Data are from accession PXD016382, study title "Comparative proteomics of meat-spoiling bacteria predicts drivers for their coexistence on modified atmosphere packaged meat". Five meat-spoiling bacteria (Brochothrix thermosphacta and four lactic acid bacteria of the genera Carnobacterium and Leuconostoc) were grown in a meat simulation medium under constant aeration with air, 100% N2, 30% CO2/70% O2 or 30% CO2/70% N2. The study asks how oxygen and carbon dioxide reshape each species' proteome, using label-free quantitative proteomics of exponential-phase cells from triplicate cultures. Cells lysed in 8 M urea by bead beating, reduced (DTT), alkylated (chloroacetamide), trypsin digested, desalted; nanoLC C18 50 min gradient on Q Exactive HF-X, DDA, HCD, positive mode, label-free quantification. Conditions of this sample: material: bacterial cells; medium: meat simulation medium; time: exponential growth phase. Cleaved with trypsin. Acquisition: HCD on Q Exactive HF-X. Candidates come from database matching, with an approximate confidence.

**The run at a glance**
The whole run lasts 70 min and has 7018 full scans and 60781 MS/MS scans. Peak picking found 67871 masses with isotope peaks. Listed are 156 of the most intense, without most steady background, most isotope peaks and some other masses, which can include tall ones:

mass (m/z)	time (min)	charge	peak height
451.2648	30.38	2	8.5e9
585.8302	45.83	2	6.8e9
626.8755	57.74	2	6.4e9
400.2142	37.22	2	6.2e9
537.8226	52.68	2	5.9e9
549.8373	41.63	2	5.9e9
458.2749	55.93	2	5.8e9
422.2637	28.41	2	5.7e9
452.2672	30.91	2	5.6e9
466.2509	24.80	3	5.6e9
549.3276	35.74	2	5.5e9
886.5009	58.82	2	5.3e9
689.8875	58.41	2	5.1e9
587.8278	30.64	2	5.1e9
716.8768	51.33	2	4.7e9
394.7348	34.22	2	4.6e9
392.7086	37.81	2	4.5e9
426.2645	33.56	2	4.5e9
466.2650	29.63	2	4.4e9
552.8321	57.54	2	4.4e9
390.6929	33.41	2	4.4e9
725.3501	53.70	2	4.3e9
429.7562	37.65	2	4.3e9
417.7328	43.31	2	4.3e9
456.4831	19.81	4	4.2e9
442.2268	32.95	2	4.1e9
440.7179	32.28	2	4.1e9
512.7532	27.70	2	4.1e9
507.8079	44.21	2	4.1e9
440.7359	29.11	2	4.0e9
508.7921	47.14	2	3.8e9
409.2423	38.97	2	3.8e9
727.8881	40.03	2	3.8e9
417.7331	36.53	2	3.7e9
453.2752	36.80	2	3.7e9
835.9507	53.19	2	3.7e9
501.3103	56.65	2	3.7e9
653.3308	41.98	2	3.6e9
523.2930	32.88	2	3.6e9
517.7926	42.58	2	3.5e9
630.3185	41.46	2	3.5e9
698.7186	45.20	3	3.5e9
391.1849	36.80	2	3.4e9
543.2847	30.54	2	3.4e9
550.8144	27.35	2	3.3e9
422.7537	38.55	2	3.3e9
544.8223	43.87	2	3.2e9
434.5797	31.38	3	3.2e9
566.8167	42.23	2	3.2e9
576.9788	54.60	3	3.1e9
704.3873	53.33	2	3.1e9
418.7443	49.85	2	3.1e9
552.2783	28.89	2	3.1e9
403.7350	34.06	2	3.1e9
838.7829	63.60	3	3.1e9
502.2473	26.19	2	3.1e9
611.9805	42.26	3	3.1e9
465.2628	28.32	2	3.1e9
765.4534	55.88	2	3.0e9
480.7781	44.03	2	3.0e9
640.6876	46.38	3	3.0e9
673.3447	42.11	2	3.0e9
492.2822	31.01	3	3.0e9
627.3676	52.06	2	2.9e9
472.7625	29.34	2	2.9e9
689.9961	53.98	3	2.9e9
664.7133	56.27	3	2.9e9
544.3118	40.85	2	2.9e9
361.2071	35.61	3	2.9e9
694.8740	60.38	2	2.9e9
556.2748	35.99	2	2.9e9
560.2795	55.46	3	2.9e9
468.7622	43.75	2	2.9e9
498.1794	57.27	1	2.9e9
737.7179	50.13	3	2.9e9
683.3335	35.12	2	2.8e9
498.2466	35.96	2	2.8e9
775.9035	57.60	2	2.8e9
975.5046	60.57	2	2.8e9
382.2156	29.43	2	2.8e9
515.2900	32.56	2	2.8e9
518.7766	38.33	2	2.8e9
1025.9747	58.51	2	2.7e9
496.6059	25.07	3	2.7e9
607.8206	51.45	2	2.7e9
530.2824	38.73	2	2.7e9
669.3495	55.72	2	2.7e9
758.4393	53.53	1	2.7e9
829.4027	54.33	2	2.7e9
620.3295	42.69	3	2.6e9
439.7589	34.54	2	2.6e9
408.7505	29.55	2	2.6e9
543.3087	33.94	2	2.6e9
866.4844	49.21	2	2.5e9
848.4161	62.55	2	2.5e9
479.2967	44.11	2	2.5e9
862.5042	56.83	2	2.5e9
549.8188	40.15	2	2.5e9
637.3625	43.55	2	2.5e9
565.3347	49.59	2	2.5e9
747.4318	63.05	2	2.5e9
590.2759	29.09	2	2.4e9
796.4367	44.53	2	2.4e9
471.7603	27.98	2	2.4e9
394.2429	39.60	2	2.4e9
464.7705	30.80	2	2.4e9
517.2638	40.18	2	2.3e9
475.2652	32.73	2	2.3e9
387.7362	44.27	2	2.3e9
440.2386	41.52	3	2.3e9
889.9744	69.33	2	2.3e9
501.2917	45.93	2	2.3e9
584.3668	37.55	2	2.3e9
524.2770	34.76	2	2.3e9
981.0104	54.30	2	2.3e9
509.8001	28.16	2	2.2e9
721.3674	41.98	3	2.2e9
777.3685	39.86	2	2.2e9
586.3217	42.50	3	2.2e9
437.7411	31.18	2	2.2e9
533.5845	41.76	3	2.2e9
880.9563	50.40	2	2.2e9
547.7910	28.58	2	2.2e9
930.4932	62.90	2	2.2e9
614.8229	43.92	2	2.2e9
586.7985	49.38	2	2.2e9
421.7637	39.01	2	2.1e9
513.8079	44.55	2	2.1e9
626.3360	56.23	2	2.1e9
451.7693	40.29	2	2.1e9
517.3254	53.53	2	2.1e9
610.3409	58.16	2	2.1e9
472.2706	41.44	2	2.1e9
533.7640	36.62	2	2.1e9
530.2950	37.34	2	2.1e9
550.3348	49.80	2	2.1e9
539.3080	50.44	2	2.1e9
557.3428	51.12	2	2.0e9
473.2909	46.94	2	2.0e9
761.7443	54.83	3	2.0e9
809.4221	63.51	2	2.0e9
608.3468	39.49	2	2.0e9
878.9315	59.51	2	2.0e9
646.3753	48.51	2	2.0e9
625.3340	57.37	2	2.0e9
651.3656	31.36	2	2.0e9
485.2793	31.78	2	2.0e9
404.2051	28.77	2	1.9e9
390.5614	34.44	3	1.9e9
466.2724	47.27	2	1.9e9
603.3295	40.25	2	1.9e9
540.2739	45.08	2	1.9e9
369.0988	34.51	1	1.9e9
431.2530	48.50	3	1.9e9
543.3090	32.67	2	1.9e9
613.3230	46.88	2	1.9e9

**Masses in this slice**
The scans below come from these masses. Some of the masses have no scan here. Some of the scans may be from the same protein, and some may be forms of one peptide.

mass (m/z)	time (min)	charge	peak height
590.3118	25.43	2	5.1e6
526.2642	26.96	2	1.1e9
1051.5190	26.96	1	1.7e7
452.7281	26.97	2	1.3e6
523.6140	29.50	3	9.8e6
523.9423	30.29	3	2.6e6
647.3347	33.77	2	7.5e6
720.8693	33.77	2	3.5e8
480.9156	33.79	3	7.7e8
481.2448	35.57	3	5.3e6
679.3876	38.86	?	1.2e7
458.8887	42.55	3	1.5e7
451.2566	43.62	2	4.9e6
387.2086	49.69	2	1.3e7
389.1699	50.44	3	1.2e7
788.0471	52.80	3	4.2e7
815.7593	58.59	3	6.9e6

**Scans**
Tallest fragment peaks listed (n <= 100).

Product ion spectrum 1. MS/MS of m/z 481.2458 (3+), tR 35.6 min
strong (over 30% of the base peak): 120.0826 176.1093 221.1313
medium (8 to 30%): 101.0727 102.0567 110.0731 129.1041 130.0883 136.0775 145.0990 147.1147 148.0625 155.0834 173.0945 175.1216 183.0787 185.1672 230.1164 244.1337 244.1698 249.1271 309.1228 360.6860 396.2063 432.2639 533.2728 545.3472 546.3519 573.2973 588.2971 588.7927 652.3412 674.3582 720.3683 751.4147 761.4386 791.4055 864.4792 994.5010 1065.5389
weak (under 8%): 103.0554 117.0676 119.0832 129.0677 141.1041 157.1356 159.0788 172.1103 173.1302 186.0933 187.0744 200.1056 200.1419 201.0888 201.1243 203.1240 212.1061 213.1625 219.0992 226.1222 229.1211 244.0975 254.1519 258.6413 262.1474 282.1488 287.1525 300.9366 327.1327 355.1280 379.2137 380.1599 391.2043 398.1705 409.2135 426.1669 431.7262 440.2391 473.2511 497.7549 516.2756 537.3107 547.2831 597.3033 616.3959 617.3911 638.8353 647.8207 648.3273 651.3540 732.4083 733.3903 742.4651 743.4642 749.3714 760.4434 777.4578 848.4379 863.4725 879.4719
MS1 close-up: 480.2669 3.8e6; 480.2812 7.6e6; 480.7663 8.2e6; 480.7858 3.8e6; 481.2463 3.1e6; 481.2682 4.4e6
Best hit: FTQADGAVDKFN[Deamidated]K
Chance of being right: 0.99
Matched peaks:
imm(Q) 101.0727
imm(F) 120.0826
y(1)-H2O 129.1041
y(1)-NH3 130.0883
y(1) 147.1147
a(2) 221.1313
int ADG 244.0975
y(2)-H2O 244.1337
b(2) 249.1271
y(2) 262.1474
y(3)-H2O 391.2043
y(3) 409.2135
y(8)-NH3^2+ 431.7262
y(8)^2+ 440.2391
y(9)^2+ 497.7549
y(10)^2+ 533.2728
y(4) 537.3107
y(11)-H2O^2+ 588.2971
y(11)-NH3^2+ 588.7927
y(11)^2+ 597.3033
y(5) 652.3412
y(6) 751.4147
y(8) 879.4719
y(9) 994.5010
y(10) 1065.5389

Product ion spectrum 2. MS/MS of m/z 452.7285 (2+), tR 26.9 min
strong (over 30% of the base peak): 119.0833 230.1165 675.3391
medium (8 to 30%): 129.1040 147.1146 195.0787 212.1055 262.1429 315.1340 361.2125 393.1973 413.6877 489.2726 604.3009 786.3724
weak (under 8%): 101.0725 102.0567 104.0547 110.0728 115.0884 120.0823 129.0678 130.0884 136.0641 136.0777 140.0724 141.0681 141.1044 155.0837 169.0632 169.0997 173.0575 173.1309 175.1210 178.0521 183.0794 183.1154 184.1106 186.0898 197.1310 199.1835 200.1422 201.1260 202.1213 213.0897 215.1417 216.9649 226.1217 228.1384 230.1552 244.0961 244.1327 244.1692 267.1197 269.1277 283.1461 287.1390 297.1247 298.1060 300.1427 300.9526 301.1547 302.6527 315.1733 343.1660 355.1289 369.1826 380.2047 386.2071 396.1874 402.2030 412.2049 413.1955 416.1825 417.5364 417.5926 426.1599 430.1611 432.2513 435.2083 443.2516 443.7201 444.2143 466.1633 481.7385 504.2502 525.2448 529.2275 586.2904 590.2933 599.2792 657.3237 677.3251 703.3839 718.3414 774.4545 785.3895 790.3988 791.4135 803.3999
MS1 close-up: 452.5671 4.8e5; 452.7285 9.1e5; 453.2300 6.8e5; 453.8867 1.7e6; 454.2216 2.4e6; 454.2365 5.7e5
Best hit: TQADGAVDK
Chance of being right: 0.99
Matched peaks:
imm(Q) 101.0725
int GA 129.0678
y(1)-H2O 129.1040
y(1)-NH3 130.0884
y(1) 147.1146
int DG 173.0575
a(2) 202.1213
b(2)-H2O 212.1055
b(2)-NH3 213.0897
int GAV 228.1384
b(2) 230.1165
int ADG 244.0961
y(2)-H2O 244.1327
y(2) 262.1429
b(3)-H2O 283.1461
b(3) 301.1547
y(6)^2+ 302.6527
int QAD 315.1340
int DGAV 343.1660
y(3) 361.2125
y(8)-H2O^2+ 393.1973
y(8)^2+ 402.2030
b(4) 416.1825
y(4) 432.2513
prec-H2O^2+ 443.7201
prec-NH3^2+ 444.2143
y(5) 489.2726
y(6)-H2O 586.2904
y(6) 604.3009
y(7)-H2O 657.3237
y(7) 675.3391
y(8)-H2O 785.3895
y(8)-NH3 786.3724
y(8) 803.3999

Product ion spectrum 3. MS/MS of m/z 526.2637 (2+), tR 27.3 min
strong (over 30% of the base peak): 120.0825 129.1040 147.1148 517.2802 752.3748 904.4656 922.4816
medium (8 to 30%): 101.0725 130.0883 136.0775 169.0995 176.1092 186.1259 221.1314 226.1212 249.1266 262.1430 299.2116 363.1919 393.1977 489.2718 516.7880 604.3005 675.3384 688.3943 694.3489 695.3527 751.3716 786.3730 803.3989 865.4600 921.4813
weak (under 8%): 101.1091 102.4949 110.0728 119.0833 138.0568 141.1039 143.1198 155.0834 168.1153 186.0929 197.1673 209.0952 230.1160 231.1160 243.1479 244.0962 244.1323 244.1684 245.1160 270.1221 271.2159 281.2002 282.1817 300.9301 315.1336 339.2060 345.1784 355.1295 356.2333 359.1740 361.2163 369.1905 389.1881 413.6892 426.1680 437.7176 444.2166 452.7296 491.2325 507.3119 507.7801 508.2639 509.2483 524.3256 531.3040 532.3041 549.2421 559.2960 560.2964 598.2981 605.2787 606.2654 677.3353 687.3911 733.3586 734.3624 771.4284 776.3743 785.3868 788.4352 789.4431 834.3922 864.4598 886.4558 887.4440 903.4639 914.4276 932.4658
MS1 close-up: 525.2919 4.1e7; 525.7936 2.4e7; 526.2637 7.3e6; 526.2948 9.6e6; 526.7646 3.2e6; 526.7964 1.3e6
Compared with scan 2, the neutral mass is about 147.07 Da heavier. The two peak together, so the shorter may have broken off the longer in the ion source. The peaks in common include scan 2's y(1), y(2), y(3), y(5), y(6), y(7) and y(8).
Best hit: FTQADGAVDK
Chance of being right: 0.99
Matched peaks:
imm(Q) 101.0725
imm(K) 101.1091
imm(F) 120.0825
y(1)-H2O 129.1040
y(1)-NH3 130.0883
y(1) 147.1148
a(2) 221.1314
b(2)-H2O 231.1160
int ADG 244.0962
y(2)-H2O 244.1323
y(2)-NH3 245.1160
b(2) 249.1266
y(2) 262.1430
int QAD 315.1336
b(3)-H2O 359.1740
y(3) 361.2163
y(8)-H2O^2+ 393.1977
y(9)-NH3^2+ 444.2166
y(9)^2+ 452.7296
y(5) 489.2718
y(6) 604.3005
y(7) 675.3384
y(8)-H2O 785.3868
y(8)-NH3 786.3730
y(8) 803.3989
Apparently also in the isolation window: KGIGPAYTDK (2+, m/z 525.29): b(2) 186.1259, b(3) 299.2116, b(4) 356.2333, y(3) 363.1919, b(6) 524.3256, b(7) 687.3911, y(6) 694.3489, y(7) 751.3716, b(8) 788.4352, y(8) 864.4598, b(9) 903.4639, y(9) 921.4813

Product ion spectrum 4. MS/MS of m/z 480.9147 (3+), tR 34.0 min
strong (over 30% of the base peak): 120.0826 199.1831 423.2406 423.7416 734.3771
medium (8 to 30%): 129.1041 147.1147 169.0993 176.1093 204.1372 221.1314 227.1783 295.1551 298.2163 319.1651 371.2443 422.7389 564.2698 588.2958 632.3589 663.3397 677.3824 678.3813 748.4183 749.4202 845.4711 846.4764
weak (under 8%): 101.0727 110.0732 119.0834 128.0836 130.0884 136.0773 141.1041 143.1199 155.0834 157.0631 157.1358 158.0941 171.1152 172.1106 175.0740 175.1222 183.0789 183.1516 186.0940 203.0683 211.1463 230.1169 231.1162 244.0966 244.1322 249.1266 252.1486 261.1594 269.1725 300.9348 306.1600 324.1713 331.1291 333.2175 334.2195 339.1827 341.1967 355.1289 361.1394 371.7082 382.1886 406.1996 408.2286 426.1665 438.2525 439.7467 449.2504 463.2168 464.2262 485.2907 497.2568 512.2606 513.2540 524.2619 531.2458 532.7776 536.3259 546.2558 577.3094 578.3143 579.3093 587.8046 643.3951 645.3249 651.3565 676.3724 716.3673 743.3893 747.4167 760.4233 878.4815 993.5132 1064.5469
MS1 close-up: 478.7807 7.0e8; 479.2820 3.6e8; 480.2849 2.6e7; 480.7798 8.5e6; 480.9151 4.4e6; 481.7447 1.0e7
Relative to scan 1, this peptide measures about 0.99 Da lighter. The peaks in common include scan 1's b(2) and y(1). Shifted by that mass: that scan's y(2) to 261.1594, y(3) to 408.2286, y(4) to 536.3259, y(5) to 651.3565, y(8) to 878.4815.
Best hit: FTQADGAVDKFNK
Chance of being right: 0.90
Matched peaks:
imm(Q) 101.0727
imm(F) 120.0826
y(1)-H2O 129.1041
y(1)-NH3 130.0884
y(1) 147.1147
a(2) 221.1314
b(2)-H2O 231.1162
y(2)-NH3 244.1322
b(2) 249.1266
y(2) 261.1594
y(3) 408.2286
y(8)^2+ 439.7467
y(9)^2+ 497.2568
y(10)-NH3^2+ 524.2619
y(10)^2+ 532.7776
y(4) 536.3259
y(11)-H2O^2+ 587.8046
y(11)-NH3^2+ 588.2958
y(5) 651.3565
y(8) 878.4815
y(9) 993.5132
y(10) 1064.5469

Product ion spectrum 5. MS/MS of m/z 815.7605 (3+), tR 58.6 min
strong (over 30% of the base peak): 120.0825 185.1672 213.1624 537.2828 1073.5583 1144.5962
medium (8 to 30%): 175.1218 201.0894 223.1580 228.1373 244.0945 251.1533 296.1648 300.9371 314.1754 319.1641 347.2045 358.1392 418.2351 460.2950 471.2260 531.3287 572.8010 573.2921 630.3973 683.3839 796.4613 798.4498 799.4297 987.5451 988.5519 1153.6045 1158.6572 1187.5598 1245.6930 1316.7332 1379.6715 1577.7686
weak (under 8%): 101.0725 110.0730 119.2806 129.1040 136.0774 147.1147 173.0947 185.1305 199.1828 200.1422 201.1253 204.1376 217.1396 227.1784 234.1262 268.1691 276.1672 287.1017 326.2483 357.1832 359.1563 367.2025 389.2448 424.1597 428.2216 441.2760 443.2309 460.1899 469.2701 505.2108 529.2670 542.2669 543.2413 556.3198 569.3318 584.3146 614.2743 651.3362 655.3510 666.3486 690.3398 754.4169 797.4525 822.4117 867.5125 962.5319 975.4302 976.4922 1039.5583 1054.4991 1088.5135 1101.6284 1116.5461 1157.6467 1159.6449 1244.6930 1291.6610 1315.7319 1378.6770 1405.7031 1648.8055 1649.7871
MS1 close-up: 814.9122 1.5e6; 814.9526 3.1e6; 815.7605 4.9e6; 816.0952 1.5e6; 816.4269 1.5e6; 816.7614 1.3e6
Best hit: unknown

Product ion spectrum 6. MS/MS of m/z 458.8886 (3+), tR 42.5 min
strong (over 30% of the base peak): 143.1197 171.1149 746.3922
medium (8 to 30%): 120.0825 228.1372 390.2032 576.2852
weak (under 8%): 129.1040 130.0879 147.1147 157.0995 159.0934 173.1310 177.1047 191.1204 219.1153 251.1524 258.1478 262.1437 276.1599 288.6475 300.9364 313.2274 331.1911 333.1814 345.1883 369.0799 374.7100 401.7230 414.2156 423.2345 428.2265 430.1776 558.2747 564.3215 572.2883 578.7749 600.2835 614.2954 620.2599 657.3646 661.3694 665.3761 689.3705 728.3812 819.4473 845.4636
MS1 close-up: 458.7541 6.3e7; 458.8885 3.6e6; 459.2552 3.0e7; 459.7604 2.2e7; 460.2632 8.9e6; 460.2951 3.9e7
Best hit: FAGFGFKN[Deamidated]NEDK
Chance of being right: 0.45
Alternative assignments: FAGFGFKNN[Deamidated]EDK (0.35); another sequence or form (0.20)
The fragments leave the site open.
Matched peaks, taking the likeliest candidate:
imm(F) 120.0825
y(1)-H2O 129.1040
y(1)-NH3 130.0879
y(1) 147.1147
a(2) 191.1204
b(2) 219.1153
y(2) 262.1437
y(10)^2+ 578.7749
y(11)^2+ 614.2954
y(5) 620.2599

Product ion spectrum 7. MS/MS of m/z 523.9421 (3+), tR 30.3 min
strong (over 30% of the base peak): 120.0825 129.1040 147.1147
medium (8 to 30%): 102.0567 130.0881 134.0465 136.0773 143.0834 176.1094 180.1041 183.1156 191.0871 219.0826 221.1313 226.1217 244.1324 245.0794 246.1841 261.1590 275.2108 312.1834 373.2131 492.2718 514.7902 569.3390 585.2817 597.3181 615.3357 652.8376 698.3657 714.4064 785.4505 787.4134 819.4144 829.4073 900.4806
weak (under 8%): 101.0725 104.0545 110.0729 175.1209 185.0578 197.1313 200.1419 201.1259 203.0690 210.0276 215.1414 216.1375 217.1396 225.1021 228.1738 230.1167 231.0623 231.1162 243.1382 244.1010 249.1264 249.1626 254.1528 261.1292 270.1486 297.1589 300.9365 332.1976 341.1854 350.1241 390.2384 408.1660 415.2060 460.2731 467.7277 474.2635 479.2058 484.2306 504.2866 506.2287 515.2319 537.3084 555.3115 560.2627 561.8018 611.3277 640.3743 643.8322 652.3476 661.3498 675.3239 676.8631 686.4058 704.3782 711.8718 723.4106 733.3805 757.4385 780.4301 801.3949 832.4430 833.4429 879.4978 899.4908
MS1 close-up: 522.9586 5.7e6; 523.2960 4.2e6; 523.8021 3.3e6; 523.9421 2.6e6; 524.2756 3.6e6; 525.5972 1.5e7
Compared with scan 1, the neutral mass is about 128.09 Da heavier. The peaks in common include that scan's b(2) and y(1). Shifted by that mass, divided by the ion's charge: scan 1's y(2) to 390.2384 (y(3) here), y(3) to 537.3084 (y(4) here), y(5) to 780.4301 (y(6) here), y(6) to 879.4978 (y(7) here), y(8)^2+ to 504.2866 (y(9)^2+ here).
Best hit: FTQADGAVDKFN[Deamidated]KK
Chance of being right: 0.99
Matched peaks:
imm(Q) 101.0725
imm(F) 120.0825
y(1)-H2O 129.1040
y(1)-NH3 130.0881
y(1) 147.1147
a(2) 221.1313
b(2)-H2O 231.1162
b(2) 249.1264
y(2) 275.2108
y(3)-NH3 373.2131
y(3) 390.2384
y(9)^2+ 504.2866
int DKFN[Deamidated] 506.2287
y(4) 537.3084
y(10)^2+ 561.8018
y(11)^2+ 597.3181
y(12)-H2O^2+ 652.3476
y(12)-NH3^2+ 652.8376
y(12)^2+ 661.3498
y(13)^2+ 711.8718
y(6) 780.4301
y(7) 879.4978

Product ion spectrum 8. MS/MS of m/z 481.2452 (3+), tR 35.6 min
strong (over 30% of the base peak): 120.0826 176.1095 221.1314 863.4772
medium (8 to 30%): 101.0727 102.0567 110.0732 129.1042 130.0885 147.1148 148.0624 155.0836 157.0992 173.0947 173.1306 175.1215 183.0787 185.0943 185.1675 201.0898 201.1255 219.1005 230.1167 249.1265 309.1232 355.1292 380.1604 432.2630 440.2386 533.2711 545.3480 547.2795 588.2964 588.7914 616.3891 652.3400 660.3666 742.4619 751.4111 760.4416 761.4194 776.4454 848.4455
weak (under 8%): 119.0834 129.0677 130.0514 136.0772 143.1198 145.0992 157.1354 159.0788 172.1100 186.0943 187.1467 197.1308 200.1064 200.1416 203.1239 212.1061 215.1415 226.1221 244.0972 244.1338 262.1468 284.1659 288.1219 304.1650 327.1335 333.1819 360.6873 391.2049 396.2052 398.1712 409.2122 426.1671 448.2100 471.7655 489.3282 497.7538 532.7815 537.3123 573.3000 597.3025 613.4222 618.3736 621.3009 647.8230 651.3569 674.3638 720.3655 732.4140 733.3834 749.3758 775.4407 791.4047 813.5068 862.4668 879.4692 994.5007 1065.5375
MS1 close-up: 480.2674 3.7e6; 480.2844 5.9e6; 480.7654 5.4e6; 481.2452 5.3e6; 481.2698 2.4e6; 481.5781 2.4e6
The same precursor as scan 1 and at about the same time. Recurring here: scan 1's y(6), y(8), y(8)^2+, y(9), y(9)^2+, y(10), y(10)^2+ and y(11)^2+.
Best hit: FTQADGAVDKFN[Deamidated]K
Chance of being right: 0.99
Matched peaks:
imm(Q) 101.0727
imm(F) 120.0826
y(1)-H2O 129.1042
y(1)-NH3 130.0885
y(1) 147.1148
a(2) 221.1314
int ADG 244.0972
y(2)-H2O 244.1338
b(2) 249.1265
y(2) 262.1468
y(3)-H2O 391.2049
y(3) 409.2122
y(8)^2+ 440.2386
y(9)^2+ 497.7538
y(10)^2+ 533.2711
y(4) 537.3123
y(11)-H2O^2+ 588.2964
y(11)-NH3^2+ 588.7914
y(11)^2+ 597.3025
y(12)^2+ 647.8230
y(5) 652.3400
y(6) 751.4111
y(8) 879.4692
y(9) 994.5007
y(10) 1065.5375

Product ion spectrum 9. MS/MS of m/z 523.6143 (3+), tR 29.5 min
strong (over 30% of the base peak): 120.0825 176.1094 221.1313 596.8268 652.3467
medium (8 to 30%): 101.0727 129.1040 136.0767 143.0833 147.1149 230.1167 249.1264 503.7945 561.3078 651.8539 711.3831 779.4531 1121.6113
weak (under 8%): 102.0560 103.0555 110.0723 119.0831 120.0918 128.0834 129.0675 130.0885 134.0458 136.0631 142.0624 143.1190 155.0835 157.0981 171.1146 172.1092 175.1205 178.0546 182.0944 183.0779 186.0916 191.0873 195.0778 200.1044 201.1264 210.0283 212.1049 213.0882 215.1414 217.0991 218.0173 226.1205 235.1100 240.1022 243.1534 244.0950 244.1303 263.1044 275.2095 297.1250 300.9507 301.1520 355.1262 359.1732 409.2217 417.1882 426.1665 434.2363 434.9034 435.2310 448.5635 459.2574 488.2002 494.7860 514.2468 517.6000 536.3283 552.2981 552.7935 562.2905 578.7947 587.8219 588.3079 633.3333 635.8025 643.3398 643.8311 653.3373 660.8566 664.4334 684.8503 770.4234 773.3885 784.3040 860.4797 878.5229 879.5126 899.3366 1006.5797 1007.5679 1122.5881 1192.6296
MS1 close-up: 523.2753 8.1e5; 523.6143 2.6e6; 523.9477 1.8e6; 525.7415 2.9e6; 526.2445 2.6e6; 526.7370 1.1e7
Against scan 7, this peptide measures about 0.98 Da lighter. Recurring here: scan 7's b(2), y(1) and y(2). Shifted by that mass, divided by the ion's charge: that scan's y(4) to 536.3283, y(6) to 779.4531, y(7) to 878.5229, y(9)^2+ to 503.7945, y(10)^2+ to 561.3078.
Best hit: FTQADGAVDKFNKK
Chance of being right: 0.99
Matched peaks:
imm(Q) 101.0727
imm(F) 120.0825
int GA 129.0675
y(1)-H2O 129.1040
y(1)-NH3 130.0885
int AV-CO 143.1190
y(1) 147.1149
int AV 171.1146
int QA-CO 172.1092
int QA 200.1044
int TQ-H2O 212.1049
a(2) 221.1313
int TQ 230.1167
int ADG 244.0950
int DK 244.1303
b(2) 249.1264
y(2) 275.2095
int TQA 301.1520
b(3)-H2O 359.1732
y(9)-H2O^2+ 494.7860
y(9)^2+ 503.7945
y(4) 536.3283
y(10)-H2O^2+ 552.2981
y(10)-NH3^2+ 552.7935
y(10)^2+ 561.3078
y(11)-H2O^2+ 587.8219
y(11)-NH3^2+ 588.3079
y(11)^2+ 596.8268
y(12)-H2O^2+ 651.8539
y(12)-NH3^2+ 652.3467
y(12)^2+ 660.8566
y(13)^2+ 711.3831
y(6) 779.4531
y(7) 878.5229
y(9) 1006.5797
y(10) 1121.6113

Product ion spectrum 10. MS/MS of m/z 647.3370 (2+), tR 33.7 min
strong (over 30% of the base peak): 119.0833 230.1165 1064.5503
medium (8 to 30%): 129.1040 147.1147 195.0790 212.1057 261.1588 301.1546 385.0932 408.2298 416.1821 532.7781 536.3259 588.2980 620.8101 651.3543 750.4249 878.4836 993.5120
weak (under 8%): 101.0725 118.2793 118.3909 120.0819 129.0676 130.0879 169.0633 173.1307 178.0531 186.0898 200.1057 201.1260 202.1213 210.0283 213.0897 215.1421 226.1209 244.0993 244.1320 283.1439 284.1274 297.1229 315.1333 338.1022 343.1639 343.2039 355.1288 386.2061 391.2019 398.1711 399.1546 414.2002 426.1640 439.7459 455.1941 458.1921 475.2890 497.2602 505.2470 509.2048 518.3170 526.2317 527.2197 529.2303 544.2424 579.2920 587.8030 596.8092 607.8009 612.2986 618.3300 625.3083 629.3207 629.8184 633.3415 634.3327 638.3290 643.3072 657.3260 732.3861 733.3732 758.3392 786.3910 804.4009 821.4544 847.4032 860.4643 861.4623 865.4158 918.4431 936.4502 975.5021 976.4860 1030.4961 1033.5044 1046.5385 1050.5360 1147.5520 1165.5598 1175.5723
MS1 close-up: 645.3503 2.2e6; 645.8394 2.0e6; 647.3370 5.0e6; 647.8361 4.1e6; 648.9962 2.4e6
Relative to scan 4, the neutral mass is about 147.06 Da lighter. The two peak together, so the shorter may have broken off the longer in the ion source. Recurring here: scan 4's y(4), y(5), y(8), y(8)^2+, y(9), y(9)^2+, y(10) and y(10)^2+.
Best hit: TQADGAVDKFNK
Chance of being right: 0.99
Matched peaks:
imm(Q) 101.0725
imm(F) 120.0819
int GA 129.0676
y(1)-H2O 129.1040
y(1)-NH3 130.0879
y(1) 147.1147
int QA 200.1057
a(2) 202.1213
b(2)-H2O 212.1057
b(2)-NH3 213.0897
b(2) 230.1165
y(2)-NH3 244.1320
y(2) 261.1588
b(3)-H2O 283.1439
b(3)-NH3 284.1274
b(3) 301.1546
int QAD 315.1333
int DGAV 343.1639
int VDK 343.2039
y(3)-NH3 391.2019
b(4)-H2O 398.1711
b(4)-NH3 399.1546
y(3) 408.2298
b(4) 416.1821
y(8)^2+ 439.7459
b(5)-H2O 455.1941
y(9)^2+ 497.2602
int DKFN 505.2470
y(4)-H2O 518.3170
b(6)-H2O 526.2317
b(6)-NH3 527.2197
y(10)^2+ 532.7781
y(4) 536.3259
b(6) 544.2424
y(11)-H2O^2+ 587.8030
y(11)-NH3^2+ 588.2980
y(11)^2+ 596.8092
y(5)-H2O 633.3415
y(5)-NH3 634.3327
prec-H2O^2+ 638.3290
b(7) 643.3072
y(5) 651.3543
y(6) 750.4249
b(8) 758.3392
y(7) 821.4544
y(8)-NH3 861.4623
y(8) 878.4836
y(9)-H2O 975.5021
y(9)-NH3 976.4860
y(9) 993.5120
b(10) 1033.5044
y(10)-H2O 1046.5385
y(10) 1064.5503
b(11) 1147.5520

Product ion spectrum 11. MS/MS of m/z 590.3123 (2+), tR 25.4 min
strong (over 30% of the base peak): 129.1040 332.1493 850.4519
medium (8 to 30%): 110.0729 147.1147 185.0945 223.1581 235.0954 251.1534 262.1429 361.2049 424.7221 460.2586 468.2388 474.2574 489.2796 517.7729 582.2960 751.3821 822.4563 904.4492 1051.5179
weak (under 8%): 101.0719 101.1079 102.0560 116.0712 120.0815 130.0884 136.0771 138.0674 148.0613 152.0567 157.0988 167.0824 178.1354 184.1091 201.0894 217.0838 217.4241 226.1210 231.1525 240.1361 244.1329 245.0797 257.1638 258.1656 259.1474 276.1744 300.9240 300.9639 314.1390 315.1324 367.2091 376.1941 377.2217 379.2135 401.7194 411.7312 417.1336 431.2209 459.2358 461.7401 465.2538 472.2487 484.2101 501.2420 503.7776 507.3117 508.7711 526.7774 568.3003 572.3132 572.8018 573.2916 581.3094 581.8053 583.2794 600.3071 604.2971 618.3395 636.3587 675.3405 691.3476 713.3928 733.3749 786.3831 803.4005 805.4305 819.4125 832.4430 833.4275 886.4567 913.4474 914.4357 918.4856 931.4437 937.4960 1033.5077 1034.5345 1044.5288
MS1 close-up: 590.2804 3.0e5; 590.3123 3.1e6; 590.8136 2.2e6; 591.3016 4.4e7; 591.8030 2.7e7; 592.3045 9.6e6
Relative to scan 3, this peptide measures about 128.10 Da heavier. Shared peaks include that scan's y(1), y(2), y(6), y(7) and y(8). Shifted by that mass: that scan's b(2) to 377.2217 (b(3) here).
Best hit: KFTQADGAVDK
Chance of being right: 0.99
Matched peaks:
imm(Q) 101.0719
a(1) 101.1079
imm(F) 120.0815
y(1)-H2O 129.1040
y(1)-NH3 130.0884
y(1) 147.1147
y(2)-H2O 244.1329
b(2)-H2O 258.1656
b(2)-NH3 259.1474
y(2) 262.1429
b(2) 276.1744
b(3) 377.2217
y(5)-NH3 472.2487
prec-H2O^2+ 581.3094
y(6) 604.2971
y(7) 675.3405
b(6) 691.3476
y(8) 803.4005
b(8) 819.4125
y(9) 904.4492
b(9) 918.4856
b(10) 1033.5077
y(10) 1051.5179

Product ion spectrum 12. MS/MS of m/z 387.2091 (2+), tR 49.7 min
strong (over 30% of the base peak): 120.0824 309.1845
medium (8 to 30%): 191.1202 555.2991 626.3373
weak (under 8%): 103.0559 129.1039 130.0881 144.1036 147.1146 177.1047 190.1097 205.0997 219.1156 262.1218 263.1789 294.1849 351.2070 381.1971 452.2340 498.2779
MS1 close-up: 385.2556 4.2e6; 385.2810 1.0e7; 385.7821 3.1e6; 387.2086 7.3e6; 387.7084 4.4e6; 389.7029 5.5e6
Best hit: FAGFGFK
Chance of being right: 0.99
Matched peaks:
imm(F) 120.0824
y(1)-H2O 129.1039
y(1)-NH3 130.0881
y(1) 147.1146
int GF-CO 177.1047
a(2) 191.1202
int GF 205.0997
b(2) 219.1156
int GFG 262.1218
y(2) 294.1849
y(3) 351.2070
y(4) 498.2779
y(5) 555.2991
y(6) 626.3373

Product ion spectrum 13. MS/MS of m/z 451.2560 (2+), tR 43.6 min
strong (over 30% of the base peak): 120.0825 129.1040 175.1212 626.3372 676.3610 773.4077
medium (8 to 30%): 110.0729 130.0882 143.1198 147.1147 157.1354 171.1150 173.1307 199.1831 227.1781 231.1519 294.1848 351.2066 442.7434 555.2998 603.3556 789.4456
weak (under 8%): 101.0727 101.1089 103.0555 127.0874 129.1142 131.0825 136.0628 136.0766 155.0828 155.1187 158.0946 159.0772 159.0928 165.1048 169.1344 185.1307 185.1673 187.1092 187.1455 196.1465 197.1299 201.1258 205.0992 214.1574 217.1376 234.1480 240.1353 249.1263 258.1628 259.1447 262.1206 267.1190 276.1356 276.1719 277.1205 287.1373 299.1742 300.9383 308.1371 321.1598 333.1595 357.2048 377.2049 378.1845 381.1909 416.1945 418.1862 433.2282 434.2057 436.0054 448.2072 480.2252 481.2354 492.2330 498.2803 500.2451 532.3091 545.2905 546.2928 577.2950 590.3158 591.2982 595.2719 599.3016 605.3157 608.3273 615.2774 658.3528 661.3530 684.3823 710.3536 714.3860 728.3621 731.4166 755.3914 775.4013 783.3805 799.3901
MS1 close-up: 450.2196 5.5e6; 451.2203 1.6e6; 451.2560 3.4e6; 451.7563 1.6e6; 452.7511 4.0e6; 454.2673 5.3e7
Against scan 12, the neutral mass is about 128.09 Da heavier. The peaks in common include that scan's y(1), y(2), y(3), y(4), y(5) and y(6).
Best hit: KFAGFGFK
Chance of being right: 0.99
Matched peaks:
a(1) 101.1089
imm(F) 120.0825
y(1)-H2O 129.1040
y(1)-NH3 130.0882
y(1) 147.1147
b(2)-H2O 258.1628
b(2)-NH3 259.1447
int GFG 262.1206
int FAG 276.1356
b(2) 276.1719
y(2) 294.1848
int AGFG 333.1595
y(3) 351.2066
prec-NH3^2+ 442.7434
y(4) 498.2803
y(5) 555.2998
b(6)-H2O 590.3158
b(6)-NH3 591.2982
b(6) 608.3273
y(6) 626.3372
b(7) 755.3914
y(7) 773.4077

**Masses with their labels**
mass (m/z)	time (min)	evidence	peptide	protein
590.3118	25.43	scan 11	KFTQADGAVDK	rpmE2
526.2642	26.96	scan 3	FTQADGAVDK	rpmE2
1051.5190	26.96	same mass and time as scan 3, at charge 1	FTQADGAVDK	rpmE2
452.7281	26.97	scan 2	TQADGAVDK	rpmE2
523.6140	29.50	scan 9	FTQADGAVDKFNKK	rpmE2
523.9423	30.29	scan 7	FTQADGAVDKFN[Deamidated]KK	rpmE2
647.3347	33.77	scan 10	TQADGAVDKFNK	rpmE2
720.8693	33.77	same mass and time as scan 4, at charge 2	FTQADGAVDKFNK	rpmE2
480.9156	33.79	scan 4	FTQADGAVDKFNK	rpmE2
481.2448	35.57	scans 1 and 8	FTQADGAVDKFN[Deamidated]K	rpmE2
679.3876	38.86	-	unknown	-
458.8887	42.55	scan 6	FAGFGFKN[Deamidated]NEDK (only a guess)	rpmE2, if the peptide is right
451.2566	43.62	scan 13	KFAGFGFK	rpmE2
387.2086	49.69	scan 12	FAGFGFK	rpmE2
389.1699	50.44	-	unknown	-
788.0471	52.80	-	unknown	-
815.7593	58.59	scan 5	unknown	-

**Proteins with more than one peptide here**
- Scans 1, 2, 3, 4, 7, 8, 9, 10, 11, 12 and 13: 8 peptides of Large ribosomal subunit protein bL31B (rpmE2, A0AB35FXY5). These scans cover residues 62-83 of its 88 residues. Scan 6 may belong here too.